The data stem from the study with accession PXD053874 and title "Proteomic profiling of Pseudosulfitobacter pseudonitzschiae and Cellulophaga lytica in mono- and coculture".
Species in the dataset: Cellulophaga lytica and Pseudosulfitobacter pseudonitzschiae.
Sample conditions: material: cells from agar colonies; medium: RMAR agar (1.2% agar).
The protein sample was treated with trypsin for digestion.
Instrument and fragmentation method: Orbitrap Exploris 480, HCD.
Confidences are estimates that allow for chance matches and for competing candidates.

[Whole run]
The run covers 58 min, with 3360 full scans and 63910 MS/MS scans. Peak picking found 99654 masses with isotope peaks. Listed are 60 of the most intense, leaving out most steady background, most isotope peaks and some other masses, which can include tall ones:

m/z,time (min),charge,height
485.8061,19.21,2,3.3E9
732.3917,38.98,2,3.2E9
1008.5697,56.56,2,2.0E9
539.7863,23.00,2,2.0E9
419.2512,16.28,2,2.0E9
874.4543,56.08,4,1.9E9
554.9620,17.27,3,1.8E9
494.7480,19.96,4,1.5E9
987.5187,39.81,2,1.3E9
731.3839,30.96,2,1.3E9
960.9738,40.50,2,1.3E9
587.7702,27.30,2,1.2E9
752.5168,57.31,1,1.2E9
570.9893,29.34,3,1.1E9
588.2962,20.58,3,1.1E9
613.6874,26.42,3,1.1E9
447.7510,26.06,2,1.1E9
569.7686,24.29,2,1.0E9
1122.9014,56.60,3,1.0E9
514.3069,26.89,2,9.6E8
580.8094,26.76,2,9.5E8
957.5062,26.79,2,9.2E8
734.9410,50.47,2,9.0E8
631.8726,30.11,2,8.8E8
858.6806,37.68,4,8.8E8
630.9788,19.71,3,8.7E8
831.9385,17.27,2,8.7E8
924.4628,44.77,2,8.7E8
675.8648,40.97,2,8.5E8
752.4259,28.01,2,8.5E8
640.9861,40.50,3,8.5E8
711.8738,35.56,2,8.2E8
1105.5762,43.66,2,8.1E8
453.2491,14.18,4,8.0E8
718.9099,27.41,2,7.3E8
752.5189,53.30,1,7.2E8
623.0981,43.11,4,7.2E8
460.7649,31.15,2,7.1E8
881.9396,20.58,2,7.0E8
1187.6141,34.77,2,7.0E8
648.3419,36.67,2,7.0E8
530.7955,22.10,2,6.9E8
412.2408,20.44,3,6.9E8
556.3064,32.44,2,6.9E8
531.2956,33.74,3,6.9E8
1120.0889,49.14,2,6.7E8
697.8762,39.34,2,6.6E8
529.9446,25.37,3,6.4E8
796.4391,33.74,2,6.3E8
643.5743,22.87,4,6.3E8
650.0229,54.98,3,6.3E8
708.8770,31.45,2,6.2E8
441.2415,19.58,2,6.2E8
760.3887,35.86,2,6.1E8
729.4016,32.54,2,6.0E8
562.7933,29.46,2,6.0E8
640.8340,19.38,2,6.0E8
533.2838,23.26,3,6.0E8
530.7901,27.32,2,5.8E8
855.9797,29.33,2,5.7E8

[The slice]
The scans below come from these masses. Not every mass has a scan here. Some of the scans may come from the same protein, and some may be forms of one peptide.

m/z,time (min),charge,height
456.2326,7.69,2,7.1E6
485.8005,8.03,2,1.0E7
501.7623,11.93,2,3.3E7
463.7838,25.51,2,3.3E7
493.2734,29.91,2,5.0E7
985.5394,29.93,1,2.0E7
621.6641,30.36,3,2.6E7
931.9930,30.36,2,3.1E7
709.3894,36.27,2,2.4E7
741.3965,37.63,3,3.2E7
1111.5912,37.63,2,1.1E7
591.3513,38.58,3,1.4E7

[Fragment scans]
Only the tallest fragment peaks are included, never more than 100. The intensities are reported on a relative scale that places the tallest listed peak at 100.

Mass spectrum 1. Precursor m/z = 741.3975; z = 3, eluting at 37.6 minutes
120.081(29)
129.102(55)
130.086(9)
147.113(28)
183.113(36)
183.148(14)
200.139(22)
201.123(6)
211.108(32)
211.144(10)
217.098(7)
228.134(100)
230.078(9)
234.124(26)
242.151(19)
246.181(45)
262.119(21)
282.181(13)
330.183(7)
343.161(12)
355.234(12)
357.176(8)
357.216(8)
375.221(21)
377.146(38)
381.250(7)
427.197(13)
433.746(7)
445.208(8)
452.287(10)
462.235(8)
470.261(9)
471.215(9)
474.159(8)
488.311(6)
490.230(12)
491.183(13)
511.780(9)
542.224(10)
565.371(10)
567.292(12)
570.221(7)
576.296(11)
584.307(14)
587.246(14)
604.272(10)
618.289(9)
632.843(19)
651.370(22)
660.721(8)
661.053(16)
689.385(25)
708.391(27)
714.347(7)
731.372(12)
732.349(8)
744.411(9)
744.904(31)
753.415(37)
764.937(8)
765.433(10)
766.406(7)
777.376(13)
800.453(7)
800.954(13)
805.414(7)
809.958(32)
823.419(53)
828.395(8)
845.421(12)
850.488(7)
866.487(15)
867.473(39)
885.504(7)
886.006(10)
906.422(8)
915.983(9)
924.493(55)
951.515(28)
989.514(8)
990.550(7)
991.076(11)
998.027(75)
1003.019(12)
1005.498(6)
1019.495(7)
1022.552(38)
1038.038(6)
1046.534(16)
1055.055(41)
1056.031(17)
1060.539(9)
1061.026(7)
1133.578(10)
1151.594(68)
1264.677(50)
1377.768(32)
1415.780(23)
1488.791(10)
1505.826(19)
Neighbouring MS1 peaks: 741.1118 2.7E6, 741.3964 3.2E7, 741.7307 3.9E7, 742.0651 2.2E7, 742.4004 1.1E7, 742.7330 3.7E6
What it could be:
  INFNDIQLIEAKGDYIEVK, 99%
Protein: Two component transcriptional regulator, LytTR family (Celly_1235, F0RGN4)
Identified fragments:
- b2, 228.134
- y17^2+, 998.027
- y10, 1151.594
- y1-18, 129.102
- y7, 823.419
- y11, 1264.677
- y2, 246.181
- y18^2+, 1055.055
- y15^2+, 867.473
- int FND, 377.146
- y9, 1022.552
- y13^2+, 753.415
- y14^2+, 809.958
- b2-17, 211.108
- y12, 1377.768
- y13-17^2+, 744.904
- imm(F), 120.081
- y1, 147.113
- y8, 951.515
- int NF-28, 234.124
- y12^2+, 689.385
- a2, 200.139
- y5, 651.370
- y3, 375.221
- int NF, 262.119
- int IQ, 242.151
- y13, 1505.826
- y11^2+, 632.843
- y18-17^2+, 1046.534
- b5-17, 587.246
- y14-18^2+, 800.954
- int FNDI, 490.230
- int IQL, 355.234
- b7, 845.421
- int NDI, 343.161
- y10-18^2+, 567.292
- y10^2+, 576.296
- b5, 604.272
- y10-18, 1133.578
- y13-17, 1488.791
- int DIQL, 470.261
- y1-17, 130.086
- y13-18^2+, 744.411
- int ND, 230.078
- y9^2+, 511.780
- b7-17, 828.395
- int DIQ, 357.176
- y17-17^2+, 989.514
- y3-18, 357.216
- y6, 766.406
- y7-18, 805.414
- y4, 488.311

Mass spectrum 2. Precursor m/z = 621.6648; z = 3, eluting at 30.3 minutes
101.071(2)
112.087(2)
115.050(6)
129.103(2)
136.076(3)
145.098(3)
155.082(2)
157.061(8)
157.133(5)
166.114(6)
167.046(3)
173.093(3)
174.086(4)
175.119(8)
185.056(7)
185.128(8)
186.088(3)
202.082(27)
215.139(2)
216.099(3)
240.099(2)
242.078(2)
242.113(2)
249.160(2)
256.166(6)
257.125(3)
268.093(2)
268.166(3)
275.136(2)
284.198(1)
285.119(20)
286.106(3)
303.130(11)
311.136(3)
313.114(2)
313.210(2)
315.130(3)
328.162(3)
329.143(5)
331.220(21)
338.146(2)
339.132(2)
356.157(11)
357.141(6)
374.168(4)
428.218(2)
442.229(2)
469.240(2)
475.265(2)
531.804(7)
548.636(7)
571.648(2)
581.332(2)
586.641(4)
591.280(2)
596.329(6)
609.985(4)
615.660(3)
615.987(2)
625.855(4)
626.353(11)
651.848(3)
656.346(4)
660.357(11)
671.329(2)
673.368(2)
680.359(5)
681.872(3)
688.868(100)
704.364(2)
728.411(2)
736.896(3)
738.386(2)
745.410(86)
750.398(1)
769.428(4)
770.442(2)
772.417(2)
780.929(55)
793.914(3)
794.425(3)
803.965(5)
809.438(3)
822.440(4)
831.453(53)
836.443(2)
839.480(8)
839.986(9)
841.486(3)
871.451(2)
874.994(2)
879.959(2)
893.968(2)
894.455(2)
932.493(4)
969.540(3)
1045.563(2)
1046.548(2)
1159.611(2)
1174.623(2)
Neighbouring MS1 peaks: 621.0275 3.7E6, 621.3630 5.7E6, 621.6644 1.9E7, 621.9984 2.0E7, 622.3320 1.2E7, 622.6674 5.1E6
What it could be:
  SNTALGQELYINIDRR, 99%
Protein: Two component transcriptional regulator, LytTR family (Celly_1235, F0RGN4)
Identified fragments:
- y11^2+, 688.868
- y12^2+, 745.410
- y13^2+, 780.929
- y14^2+, 831.453
- b2, 202.082
- y2, 331.220
- b3-18, 285.119
- b3, 303.130
- y10^2+, 660.357
- b4-18, 356.157
- y1, 175.119
- int AL, 185.128
- y8^2+, 531.804
- b2-17, 185.056
- y9^2+, 596.329
- y2^2+, 166.114
- b4-17, 357.141
- int AL-28, 157.133
- y11-17^2+, 680.359
- y5-17, 656.346
- y7-17, 932.493
- a2, 174.086
- b4, 374.168
- y6-17, 769.428
- y14-18^2+, 822.440
- y10-17^2+, 651.848
- int GQ, 186.088
- int NT, 216.099
- imm(Y), 136.076
- int GQE, 315.130
- int TA, 173.093
- p-18^3+, 615.660
- int TA-28, 145.098
- b3-17, 286.106
- y12-17^2+, 736.896
- y9-17, 1174.623
- p-17^3+, 615.987
- y15-17^2+, 879.959
- y13-17^2+, 772.417
- y2-18, 313.210
- b5-18, 469.240
- imm(Q), 101.071
- y7^2+, 475.265
- a3, 275.136
- int TA-18, 155.082
- y5, 673.368
- imm(R-17), 112.087

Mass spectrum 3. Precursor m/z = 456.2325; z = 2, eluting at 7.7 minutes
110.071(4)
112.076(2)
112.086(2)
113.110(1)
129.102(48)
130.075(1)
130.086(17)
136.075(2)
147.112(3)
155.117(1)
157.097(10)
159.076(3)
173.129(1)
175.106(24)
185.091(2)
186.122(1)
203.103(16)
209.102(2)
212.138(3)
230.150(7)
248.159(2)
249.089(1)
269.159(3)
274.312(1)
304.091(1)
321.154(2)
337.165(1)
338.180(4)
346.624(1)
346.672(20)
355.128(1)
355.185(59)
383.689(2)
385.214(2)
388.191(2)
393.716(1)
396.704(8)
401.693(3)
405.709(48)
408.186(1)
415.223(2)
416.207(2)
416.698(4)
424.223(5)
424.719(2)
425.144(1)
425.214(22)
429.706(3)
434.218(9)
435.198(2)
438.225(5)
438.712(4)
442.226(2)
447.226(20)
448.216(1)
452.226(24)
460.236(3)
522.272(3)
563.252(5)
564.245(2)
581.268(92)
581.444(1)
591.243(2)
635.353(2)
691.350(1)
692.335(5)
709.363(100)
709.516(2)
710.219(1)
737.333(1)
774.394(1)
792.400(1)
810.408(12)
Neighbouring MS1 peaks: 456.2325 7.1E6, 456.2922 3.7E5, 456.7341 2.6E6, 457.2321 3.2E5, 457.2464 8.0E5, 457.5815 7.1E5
What it could be:
  TTKENYR, 99%
Protein: Two component transcriptional regulator, LytTR family (Celly_1235, F0RGN4)
Identified fragments:
- y5, 709.363
- y4, 581.268
- y5^2+, 355.185
- y6^2+, 405.709
- a2, 175.106
- y3, 452.226
- y5-17^2+, 346.672
- p-18^2+, 447.226
- b2, 203.103
- y6, 810.408
- y6-18^2+, 396.704
- int TK, 230.150
- y5-17, 692.335
- y4-18, 563.252
- y2, 338.180
- b4, 460.236
- int TK-18, 212.138
- b2-18, 185.091
- y2-17, 321.154
- y3-17, 435.198
- y4-17, 564.245
- b4-18, 442.226
- imm(R-17), 112.086
- imm(Y), 136.075
- y5-18, 691.350
- y6-18, 792.400

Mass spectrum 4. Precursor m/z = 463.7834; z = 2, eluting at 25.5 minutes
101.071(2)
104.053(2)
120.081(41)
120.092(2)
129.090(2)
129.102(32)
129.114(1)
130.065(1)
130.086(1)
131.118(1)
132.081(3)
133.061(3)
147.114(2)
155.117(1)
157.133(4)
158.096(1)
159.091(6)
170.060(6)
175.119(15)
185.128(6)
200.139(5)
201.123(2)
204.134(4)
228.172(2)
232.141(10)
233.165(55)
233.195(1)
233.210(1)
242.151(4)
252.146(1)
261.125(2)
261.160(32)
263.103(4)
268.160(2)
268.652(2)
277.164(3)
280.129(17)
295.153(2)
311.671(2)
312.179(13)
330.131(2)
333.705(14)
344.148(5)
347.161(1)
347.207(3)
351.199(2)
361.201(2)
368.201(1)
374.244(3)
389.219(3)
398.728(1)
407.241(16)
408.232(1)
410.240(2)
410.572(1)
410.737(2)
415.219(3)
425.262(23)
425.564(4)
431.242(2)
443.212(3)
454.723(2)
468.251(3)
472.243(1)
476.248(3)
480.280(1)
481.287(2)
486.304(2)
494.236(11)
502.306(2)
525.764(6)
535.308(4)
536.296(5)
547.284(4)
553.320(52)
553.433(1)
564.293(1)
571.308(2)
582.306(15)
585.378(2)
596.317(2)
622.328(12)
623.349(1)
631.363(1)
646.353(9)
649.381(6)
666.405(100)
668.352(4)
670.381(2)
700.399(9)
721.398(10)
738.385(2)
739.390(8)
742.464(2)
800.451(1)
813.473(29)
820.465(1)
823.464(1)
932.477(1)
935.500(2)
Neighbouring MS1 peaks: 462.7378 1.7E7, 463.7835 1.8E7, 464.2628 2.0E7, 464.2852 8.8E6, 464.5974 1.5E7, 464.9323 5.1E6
What it could be:
  LFLQIHR, 99%
Protein: Two component transcriptional regulator, LytTR family (Celly_1235, F0RGN4)
Identified fragments:
- y5, 666.405
- a2, 233.165
- y4, 553.320
- imm(F), 120.081
- b2, 261.160
- y6, 813.473
- y3, 425.262
- y6^2+, 407.241
- y1, 175.119
- y5^2+, 333.705
- y2, 312.179
- y5-17, 649.381
- y4-17, 536.296
- int LQ, 242.151
- y4-18, 535.308
- b3, 374.244
- y4^2+, 277.164
- int FLQ, 389.219
- y4-17^2+, 268.652
- b4, 502.306
- imm(Q), 101.071
- y2-17, 295.153
- y6-17^2+, 398.728
- imm(R), 129.114
- y3-17, 408.232
Looks chimeric with: VKLDDVVKFDGR (3+, m/z 464.26): b2 228.172, y2 232.141, y4 494.236, b5 571.308, y5 622.328, b6 670.381, y6 721.398, y7 820.465, y8 935.500

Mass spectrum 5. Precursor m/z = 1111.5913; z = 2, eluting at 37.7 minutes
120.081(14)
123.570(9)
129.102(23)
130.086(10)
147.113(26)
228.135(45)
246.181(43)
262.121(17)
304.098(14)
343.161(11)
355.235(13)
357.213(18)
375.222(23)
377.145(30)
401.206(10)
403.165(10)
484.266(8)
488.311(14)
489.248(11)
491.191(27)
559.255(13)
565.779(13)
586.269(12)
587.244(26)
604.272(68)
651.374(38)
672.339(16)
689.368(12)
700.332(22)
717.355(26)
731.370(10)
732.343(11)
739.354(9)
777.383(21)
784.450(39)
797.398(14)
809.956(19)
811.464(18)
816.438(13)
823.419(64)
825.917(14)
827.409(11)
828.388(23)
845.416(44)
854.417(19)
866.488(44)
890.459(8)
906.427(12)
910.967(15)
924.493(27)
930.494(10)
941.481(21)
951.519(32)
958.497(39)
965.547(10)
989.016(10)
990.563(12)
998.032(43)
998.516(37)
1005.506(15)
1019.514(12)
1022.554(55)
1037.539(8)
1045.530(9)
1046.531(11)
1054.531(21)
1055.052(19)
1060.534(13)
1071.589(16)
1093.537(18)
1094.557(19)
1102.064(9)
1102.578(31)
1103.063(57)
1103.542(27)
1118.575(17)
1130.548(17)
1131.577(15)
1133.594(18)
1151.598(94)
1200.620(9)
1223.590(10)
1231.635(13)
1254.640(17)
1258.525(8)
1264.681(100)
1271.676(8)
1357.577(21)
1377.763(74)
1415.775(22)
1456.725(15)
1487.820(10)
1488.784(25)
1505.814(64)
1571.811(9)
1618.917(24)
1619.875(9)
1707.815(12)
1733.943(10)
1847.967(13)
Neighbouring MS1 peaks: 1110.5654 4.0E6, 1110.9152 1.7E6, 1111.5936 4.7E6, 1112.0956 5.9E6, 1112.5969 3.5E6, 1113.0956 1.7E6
The same neutral mass as scan 1, at another charge and at about the same time. Recurring here: that scan's y9, y10, y11, y12, y13, y14^2+, y17^2+ and y18^2+.
What it could be:
  INFNDIQLIEAKGDYIEVK, 99%
Protein: Two component transcriptional regulator, LytTR family (Celly_1235, F0RGN4)
Identified fragments:
- y11, 1264.681
- y10, 1151.598
- y12, 1377.763
- b5, 604.272
- y7, 823.419
- y13, 1505.814
- p-17^2+, 1103.063
- y9, 1022.554
- b2, 228.135
- b7, 845.416
- y2, 246.181
- y17^2+, 998.032
- b8, 958.497
- y5, 651.374
- y8, 951.519
- p-18^2+, 1102.578
- int FND, 377.145
- b16^2+, 924.493
- int NFND, 491.191
- y1, 147.113
- b6, 717.355
- b5-17, 587.244
- y13-17, 1488.784
- y14, 1618.917
- y1-18, 129.102
- y3, 375.222
- b7-17, 828.388
- b6-17, 700.332
- b8-17, 941.481
- y14^2+, 809.956
- y18^2+, 1055.052
- y3-18, 357.213
- y10-18, 1133.594
- int NF, 262.121
- b11-17, 1254.640
- b9, 1071.589
- imm(F), 120.081
- y4, 488.311
- b16, 1847.967
- int IQL, 355.235
- b5-18, 586.269
- a6, 689.368
- y18-17^2+, 1046.531
- b4, 489.248
- b7-18, 827.409
- int NDI, 343.161
- y15, 1733.943
- y13-18, 1487.820
- b17^2+, 989.016
- y1-17, 130.086
- b14, 1571.811
- b10, 1200.620
- b11, 1271.676

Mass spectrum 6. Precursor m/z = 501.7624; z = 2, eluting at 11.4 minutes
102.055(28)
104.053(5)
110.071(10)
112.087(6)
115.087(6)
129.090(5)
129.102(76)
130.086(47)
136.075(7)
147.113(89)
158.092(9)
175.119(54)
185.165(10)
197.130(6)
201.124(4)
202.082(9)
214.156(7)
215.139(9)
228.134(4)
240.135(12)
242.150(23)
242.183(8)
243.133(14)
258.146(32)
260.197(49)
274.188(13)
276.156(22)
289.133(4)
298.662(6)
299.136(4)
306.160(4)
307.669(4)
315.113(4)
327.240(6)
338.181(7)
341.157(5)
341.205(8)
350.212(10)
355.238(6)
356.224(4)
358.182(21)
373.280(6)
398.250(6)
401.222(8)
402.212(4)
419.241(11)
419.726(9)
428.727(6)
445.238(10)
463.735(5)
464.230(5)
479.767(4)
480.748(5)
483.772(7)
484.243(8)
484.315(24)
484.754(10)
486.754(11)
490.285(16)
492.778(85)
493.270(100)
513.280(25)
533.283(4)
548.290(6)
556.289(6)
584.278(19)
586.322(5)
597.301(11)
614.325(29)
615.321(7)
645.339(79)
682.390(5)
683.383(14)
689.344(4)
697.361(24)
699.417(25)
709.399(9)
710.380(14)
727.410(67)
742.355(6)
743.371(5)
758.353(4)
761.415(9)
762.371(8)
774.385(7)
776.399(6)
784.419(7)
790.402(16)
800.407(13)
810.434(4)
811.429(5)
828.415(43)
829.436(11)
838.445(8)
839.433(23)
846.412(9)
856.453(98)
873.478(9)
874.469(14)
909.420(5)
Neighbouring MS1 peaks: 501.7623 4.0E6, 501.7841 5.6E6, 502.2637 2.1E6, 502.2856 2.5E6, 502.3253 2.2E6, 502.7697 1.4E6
What it could be:
  SNRPELMR, 99%
Protein: Two component transcriptional regulator, LytTR family (Celly_1235, F0RGN4)
Identified fragments:
- y5, 645.339
- y1, 175.119
- imm(E), 102.055
- b6, 697.361
- b3, 358.182
- b5, 584.278
- y3, 419.241
- b2, 202.082
- y1-17, 158.092
- y6^2+, 401.222
- y6-17, 784.419
- imm(R-17), 112.087
- y4, 548.290
- imm(M), 104.053
- b3-17, 341.157
- y2, 306.160
- y2-17, 289.133
- y3-17, 402.212
Looks chimeric with: QLRDTLEK (2+, m/z 501.78): y1 147.113, b2 242.150, y2 276.156, b3 398.250, y4 490.285, b4 513.280, b5 614.325, b6 727.410, y6 761.415, b7 856.453

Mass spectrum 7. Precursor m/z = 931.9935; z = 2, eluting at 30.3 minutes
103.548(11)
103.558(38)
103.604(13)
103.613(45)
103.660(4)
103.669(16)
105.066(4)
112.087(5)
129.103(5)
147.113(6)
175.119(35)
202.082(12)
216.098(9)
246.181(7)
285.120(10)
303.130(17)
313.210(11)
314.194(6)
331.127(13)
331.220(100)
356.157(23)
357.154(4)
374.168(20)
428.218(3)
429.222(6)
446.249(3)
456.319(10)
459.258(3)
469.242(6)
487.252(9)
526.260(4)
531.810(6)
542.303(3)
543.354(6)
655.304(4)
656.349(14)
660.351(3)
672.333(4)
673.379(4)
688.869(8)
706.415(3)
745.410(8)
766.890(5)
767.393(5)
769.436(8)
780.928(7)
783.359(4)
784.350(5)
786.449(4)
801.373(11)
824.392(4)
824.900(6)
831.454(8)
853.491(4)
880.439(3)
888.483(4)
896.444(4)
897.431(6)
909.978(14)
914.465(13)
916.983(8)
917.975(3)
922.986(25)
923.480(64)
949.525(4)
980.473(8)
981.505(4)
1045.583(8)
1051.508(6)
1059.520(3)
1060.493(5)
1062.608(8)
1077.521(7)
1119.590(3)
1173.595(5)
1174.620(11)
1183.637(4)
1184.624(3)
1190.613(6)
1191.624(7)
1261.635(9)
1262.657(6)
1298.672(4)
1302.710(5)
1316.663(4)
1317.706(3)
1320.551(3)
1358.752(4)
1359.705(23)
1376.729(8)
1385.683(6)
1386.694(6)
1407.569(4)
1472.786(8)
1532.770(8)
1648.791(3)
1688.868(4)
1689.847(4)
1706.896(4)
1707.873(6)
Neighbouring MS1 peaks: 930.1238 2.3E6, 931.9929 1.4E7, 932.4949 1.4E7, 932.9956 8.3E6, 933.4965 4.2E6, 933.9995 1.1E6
Same neutral mass as scan 2, in a different charge state and at about the same time. The peaks in common include scan 2's y2, y5, y8^2+, y10^2+, y11^2+, y12^2+, y13^2+ and y14^2+.
What it could be:
  SNTALGQELYINIDRR, 99%
Protein: Two component transcriptional regulator, LytTR family (Celly_1235, F0RGN4)
Identified fragments:
- y2, 331.220
- p-17^2+, 923.480
- y1, 175.119
- p-18^2+, 922.986
- y11-17, 1359.705
- b4-18, 356.157
- b4, 374.168
- b3, 303.130
- y5-17, 656.349
- b9, 914.465
- b2, 202.082
- y9-17, 1174.620
- b8, 801.373
- y2-18, 313.210
- b3-18, 285.120
- int NT, 216.098
- b5, 487.252
- y11, 1376.729
- y8, 1062.608
- y8-17, 1045.583
- y6-17, 769.436
- y12^2+, 745.410
- y12-17, 1472.786
- y11^2+, 688.869
- b14, 1532.770
- y14^2+, 831.454
- y13^2+, 780.928
- b11 isotope, 1191.624
- b10, 1077.521
- b11, 1190.613
- b9-17, 897.431
- y3-17, 429.222
- y8^2+, 531.810
- b5-18, 469.242
- y2-17, 314.194
- b8-17, 784.350
- imm(R-17), 112.087
- b11-17, 1173.595
- b10-17, 1060.493
- y15^2+, 888.483
- b8-18, 783.359
- b15, 1688.868
- y5, 673.379
- b6-18, 526.260
- y7, 949.525
- b9-18, 896.444
- b7, 672.333
- b7-17, 655.304
- int LGQE, 428.218
- a5, 459.258
- y4-17, 542.303
- b10-18, 1059.520
- y3, 446.249
- y10^2+, 660.351

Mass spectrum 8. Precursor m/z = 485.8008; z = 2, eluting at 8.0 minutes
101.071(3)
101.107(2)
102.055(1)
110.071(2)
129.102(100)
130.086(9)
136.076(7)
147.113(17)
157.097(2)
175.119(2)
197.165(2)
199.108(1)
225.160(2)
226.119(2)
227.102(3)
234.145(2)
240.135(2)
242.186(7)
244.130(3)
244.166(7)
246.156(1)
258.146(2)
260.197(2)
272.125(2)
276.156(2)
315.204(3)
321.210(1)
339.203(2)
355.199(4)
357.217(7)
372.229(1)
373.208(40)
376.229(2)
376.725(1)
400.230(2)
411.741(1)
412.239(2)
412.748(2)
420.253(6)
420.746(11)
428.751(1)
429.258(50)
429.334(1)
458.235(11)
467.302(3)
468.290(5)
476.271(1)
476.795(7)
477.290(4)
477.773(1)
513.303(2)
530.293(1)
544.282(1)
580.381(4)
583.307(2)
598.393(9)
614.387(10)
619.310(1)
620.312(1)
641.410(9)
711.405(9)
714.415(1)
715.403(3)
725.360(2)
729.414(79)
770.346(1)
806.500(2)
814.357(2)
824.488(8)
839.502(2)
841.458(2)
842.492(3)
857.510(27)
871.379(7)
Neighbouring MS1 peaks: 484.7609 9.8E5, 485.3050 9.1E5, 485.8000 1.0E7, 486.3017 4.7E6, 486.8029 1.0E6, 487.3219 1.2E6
What it could be:
  IKDKLPEK, 99%
Protein: Two component transcriptional regulator, LytTR family (Celly_1235, F0RGN4)
Identified fragments:
- y1-18, 129.102
- y6, 729.414
- y7^2+, 429.258
- y3, 373.208
- y7, 857.510
- y1, 147.113
- y7-17^2+, 420.746
- y5, 614.387
- y6-18, 711.405
- b5, 598.393
- y1-17, 130.086
- b7, 824.488
- b2, 242.186
- b3, 357.217
- p-18^2+, 476.795
- y7-18^2+, 420.253
- p-17^2+, 477.290
- b5-18, 580.381
- y3-18, 355.199
- b4-18, 467.302
- int PE, 227.102
- int KD, 244.130
- y2, 276.156
- y7-18, 839.502
- y2-18, 258.146
- b7^2+, 412.748
- b3-18, 339.203
- b2-17, 225.160
- imm(K), 101.107
- imm(E), 102.055
- int PE-28, 199.108

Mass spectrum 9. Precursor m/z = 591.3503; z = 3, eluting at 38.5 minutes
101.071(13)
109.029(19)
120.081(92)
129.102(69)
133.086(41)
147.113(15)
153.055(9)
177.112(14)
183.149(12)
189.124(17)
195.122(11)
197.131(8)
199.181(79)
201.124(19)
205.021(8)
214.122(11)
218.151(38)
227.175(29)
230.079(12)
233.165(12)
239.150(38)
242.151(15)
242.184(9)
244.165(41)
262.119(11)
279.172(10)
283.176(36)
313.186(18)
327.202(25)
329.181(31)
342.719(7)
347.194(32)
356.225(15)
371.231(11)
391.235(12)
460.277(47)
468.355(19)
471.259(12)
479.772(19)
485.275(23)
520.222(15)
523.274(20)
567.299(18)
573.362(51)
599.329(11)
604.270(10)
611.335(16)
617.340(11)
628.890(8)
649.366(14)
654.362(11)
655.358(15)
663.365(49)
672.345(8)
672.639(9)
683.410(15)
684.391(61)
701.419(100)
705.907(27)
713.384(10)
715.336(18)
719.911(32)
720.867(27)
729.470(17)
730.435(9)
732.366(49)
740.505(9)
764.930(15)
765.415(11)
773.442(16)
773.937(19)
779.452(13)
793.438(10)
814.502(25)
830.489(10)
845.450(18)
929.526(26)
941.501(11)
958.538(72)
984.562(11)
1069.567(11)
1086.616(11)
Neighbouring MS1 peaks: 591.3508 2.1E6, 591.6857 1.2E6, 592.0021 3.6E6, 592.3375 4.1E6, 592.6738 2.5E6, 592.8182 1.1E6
What it could be:
  LIKINFNDIQLIEAK, 99%
Protein: Two component transcriptional regulator, LytTR family (Celly_1235, F0RGN4)
Identified fragments:
- y6, 701.419
- imm(F), 120.081
- a2, 199.181
- b8, 958.538
- y1-18, 129.102
- y6-17, 684.391
- y5, 573.362
- y4, 460.277
- y2, 218.151
- y3, 347.194
- y3-18, 329.181
- b2, 227.175
- y8, 929.526
- y7, 814.502
- b4, 468.355
- y13^2+ isotope, 773.937
- y2-17, 201.124
- b8^2+, 479.772
- b6, 729.470
- y13^2+, 773.442
- y1, 147.113
- int IQ, 242.151
- y13-17^2+, 764.930
- y6-18, 683.410
- imm(Q), 101.071
- b8-17^2+, 471.259
- int ND, 230.079
- b8-17, 941.501
- int NF, 262.119
- int IK, 242.184

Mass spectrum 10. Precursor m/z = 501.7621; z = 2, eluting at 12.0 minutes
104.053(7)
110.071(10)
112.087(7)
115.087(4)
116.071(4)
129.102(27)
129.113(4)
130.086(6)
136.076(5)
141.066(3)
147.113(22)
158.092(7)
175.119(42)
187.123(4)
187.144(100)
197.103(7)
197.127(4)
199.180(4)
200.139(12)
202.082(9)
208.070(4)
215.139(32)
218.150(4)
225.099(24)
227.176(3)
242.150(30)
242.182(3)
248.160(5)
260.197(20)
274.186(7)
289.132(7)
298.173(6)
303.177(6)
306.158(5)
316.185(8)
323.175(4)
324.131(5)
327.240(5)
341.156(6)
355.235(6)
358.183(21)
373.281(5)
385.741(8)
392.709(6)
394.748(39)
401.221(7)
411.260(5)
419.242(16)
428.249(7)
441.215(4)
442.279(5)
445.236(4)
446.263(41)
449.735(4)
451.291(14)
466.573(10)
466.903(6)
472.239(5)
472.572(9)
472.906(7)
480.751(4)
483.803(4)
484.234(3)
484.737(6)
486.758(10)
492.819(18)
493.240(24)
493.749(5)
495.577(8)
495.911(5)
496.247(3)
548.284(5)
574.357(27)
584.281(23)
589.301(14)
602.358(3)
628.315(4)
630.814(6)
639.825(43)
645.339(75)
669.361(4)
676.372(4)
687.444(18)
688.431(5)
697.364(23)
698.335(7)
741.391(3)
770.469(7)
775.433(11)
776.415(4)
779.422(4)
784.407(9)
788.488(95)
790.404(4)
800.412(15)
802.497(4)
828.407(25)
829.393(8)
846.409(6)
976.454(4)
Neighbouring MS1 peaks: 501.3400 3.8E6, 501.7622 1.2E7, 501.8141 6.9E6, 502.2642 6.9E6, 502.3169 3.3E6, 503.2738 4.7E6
Same precursor as scan 6. The peaks in common include scan 6's b5, b6, y1, y2, y3, y4, y5 and y6^2+.
What it could be:
  SNRPELMR, 99%
Protein: Two component transcriptional regulator, LytTR family (Celly_1235, F0RGN4)
Identified fragments:
- y5, 645.339
- y1, 175.119
- b7, 828.407
- p-17^2+, 493.240
- b5, 584.281
- b6, 697.364
- b3, 358.183
- y3, 419.242
- a7, 800.412
- b2, 202.082
- y6-17, 784.407
- imm(M), 104.053
- y1-17, 158.092
- imm(R-17), 112.087
- y6^2+, 401.221
- y2-17, 289.132
- y6-17^2+, 392.709
- b3-17, 341.156
- y4, 548.284
- y2, 306.158
- y7-17^2+, 449.735
- y5^2+, 323.175
- y5-17, 628.315
- imm(R), 129.113

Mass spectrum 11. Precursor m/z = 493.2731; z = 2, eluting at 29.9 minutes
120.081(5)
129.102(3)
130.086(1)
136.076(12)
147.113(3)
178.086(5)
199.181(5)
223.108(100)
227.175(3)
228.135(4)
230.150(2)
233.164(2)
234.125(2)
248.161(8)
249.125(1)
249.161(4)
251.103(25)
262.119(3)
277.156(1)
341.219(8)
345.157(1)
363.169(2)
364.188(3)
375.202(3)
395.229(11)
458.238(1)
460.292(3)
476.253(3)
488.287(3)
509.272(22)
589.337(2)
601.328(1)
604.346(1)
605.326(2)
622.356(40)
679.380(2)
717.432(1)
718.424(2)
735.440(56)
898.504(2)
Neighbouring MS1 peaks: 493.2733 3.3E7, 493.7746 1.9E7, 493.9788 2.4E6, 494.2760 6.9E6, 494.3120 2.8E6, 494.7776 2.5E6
What it could be:
  SYIINFTK, 99%
Protein: Two component transcriptional regulator, LytTR family (Celly_1235, F0RGN4)
Identified fragments:
- a2, 223.108
- y6, 735.440
- y5, 622.356
- b2, 251.103
- y4, 509.272
- imm(Y), 136.076
- y3, 395.229
- int IIN, 341.219
- y2, 248.161
- imm(F), 120.081
- int II-28, 199.181
- int YI-28, 249.161
- int IN, 228.135
- y1, 147.113
- b3, 364.188
- int II, 227.175
- int NF, 262.119
- int IINF, 488.287
- int INF, 375.202
- y1-18, 129.102
- int INFT, 476.253
- int NFT, 363.169
- int NF-28, 234.125
- y5-17, 605.326
- y2-18, 230.150
- y7, 898.504
- y6-18, 717.432
- y5-18, 604.346
- y1-17, 130.086
- int YI, 277.156
- int NFT-18, 345.157
- int FT, 249.125

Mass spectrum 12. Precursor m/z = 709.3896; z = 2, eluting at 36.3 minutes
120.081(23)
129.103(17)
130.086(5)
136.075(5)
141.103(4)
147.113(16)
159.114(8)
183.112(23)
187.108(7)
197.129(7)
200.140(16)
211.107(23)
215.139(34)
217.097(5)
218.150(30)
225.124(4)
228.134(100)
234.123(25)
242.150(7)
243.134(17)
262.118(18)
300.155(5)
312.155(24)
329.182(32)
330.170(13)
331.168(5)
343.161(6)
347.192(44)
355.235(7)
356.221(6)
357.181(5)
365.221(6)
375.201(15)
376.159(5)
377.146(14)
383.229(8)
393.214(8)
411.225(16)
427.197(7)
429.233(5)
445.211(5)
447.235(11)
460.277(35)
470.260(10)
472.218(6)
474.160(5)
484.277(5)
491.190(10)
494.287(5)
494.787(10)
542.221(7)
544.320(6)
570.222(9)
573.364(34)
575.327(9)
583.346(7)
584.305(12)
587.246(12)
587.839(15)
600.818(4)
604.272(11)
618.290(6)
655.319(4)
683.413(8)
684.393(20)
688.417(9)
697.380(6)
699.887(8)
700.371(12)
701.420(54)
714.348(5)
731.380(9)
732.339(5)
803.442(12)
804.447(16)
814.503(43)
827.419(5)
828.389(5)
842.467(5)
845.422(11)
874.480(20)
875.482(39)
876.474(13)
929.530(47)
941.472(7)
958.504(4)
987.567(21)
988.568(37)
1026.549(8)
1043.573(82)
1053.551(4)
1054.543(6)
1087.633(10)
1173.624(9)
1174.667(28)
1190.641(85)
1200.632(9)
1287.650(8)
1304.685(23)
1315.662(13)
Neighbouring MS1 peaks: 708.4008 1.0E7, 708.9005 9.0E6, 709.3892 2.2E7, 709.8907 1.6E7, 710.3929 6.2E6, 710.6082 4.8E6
Compared with scan 9, the neutral mass is about 354.26 Da lighter. The peaks in common include that scan's y1, y2, y3, y4, y5, y6, y7 and y8. Moved by the same mass: that scan's b6 to 375.201 (b3 here), b8 to 604.272 (b5 here).
What it could be:
  INFNDIQLIEAK, 99%
Protein: Two component transcriptional regulator, LytTR family (Celly_1235, F0RGN4)
Identified fragments:
- b2, 228.134
- y10, 1190.641
- y9, 1043.573
- y6, 701.420
- y8, 929.530
- y3, 347.192
- y7, 814.503
- y4, 460.277
- y5, 573.364
- y3-18, 329.182
- y2, 218.150
- int NF-28, 234.123
- imm(F), 120.081
- b2-17, 211.107
- y11, 1304.685
- y6-17, 684.393
- int NF, 262.118
- y1-18, 129.103
- y1, 147.113
- a2, 200.140
- b3, 375.201
- int FND, 377.146
- y3-17, 330.170
- b5-17, 587.246
- b7, 845.422
- b5, 604.272
- int DIQL, 470.260
- int NFND, 491.190
- b10, 1200.632
- y10-17, 1173.624
- y11-17, 1287.650
- y9-17, 1026.549
- y6-18, 683.413
- int IQL, 355.235
- int IQ, 242.150
- b8-17, 941.472
- int NDI, 343.161
- b4-17, 472.218
- int LIE, 356.221
- b7-17, 828.389
- int QLIE, 484.277
- y1-17, 130.086
- int NFN, 376.159
- b8, 958.504
Looks chimeric with: ELSVLADIKNWK (2+, m/z 708.40): b2 243.134, b4 429.233, y3 447.235, y4 575.327, y5 688.417, y6 803.442, y7 874.480, y8 987.567

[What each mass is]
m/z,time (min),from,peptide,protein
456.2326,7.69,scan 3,TTKENYR,"Two component transcriptional regulator, LytTR family (F0RGN4)"
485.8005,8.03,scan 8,IKDKLPEK,"Two component transcriptional regulator, LytTR family (F0RGN4)"
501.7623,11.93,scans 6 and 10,SNRPELMR,"Two component transcriptional regulator, LytTR family (F0RGN4)"
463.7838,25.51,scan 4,LFLQIHR,"Two component transcriptional regulator, LytTR family (F0RGN4)"
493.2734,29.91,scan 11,SYIINFTK,"Two component transcriptional regulator, LytTR family (F0RGN4)"
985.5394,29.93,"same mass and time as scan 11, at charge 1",SYIINFTK,"Two component transcriptional regulator, LytTR family (F0RGN4)"
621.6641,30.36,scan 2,SNTALGQELYINIDRR,"Two component transcriptional regulator, LytTR family (F0RGN4)"
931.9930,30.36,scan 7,SNTALGQELYINIDRR,"Two component transcriptional regulator, LytTR family (F0RGN4)"
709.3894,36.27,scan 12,INFNDIQLIEAK,"Two component transcriptional regulator, LytTR family (F0RGN4)"
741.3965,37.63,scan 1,INFNDIQLIEAKGDYIEVK,"Two component transcriptional regulator, LytTR family (F0RGN4)"
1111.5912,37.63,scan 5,INFNDIQLIEAKGDYIEVK,"Two component transcriptional regulator, LytTR family (F0RGN4)"
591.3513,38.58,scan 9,LIKINFNDIQLIEAK,"Two component transcriptional regulator, LytTR family (F0RGN4)"

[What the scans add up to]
- Scans 1, 2, 3, 4, 5, 6, 7, 8, 9, 10, 11 and 12: 9 peptides of Two component transcriptional regulator, LytTR family (Celly_1235, F0RGN4). These scans cover residues 133-177, 185-207 and 228-235 of its 240 residues.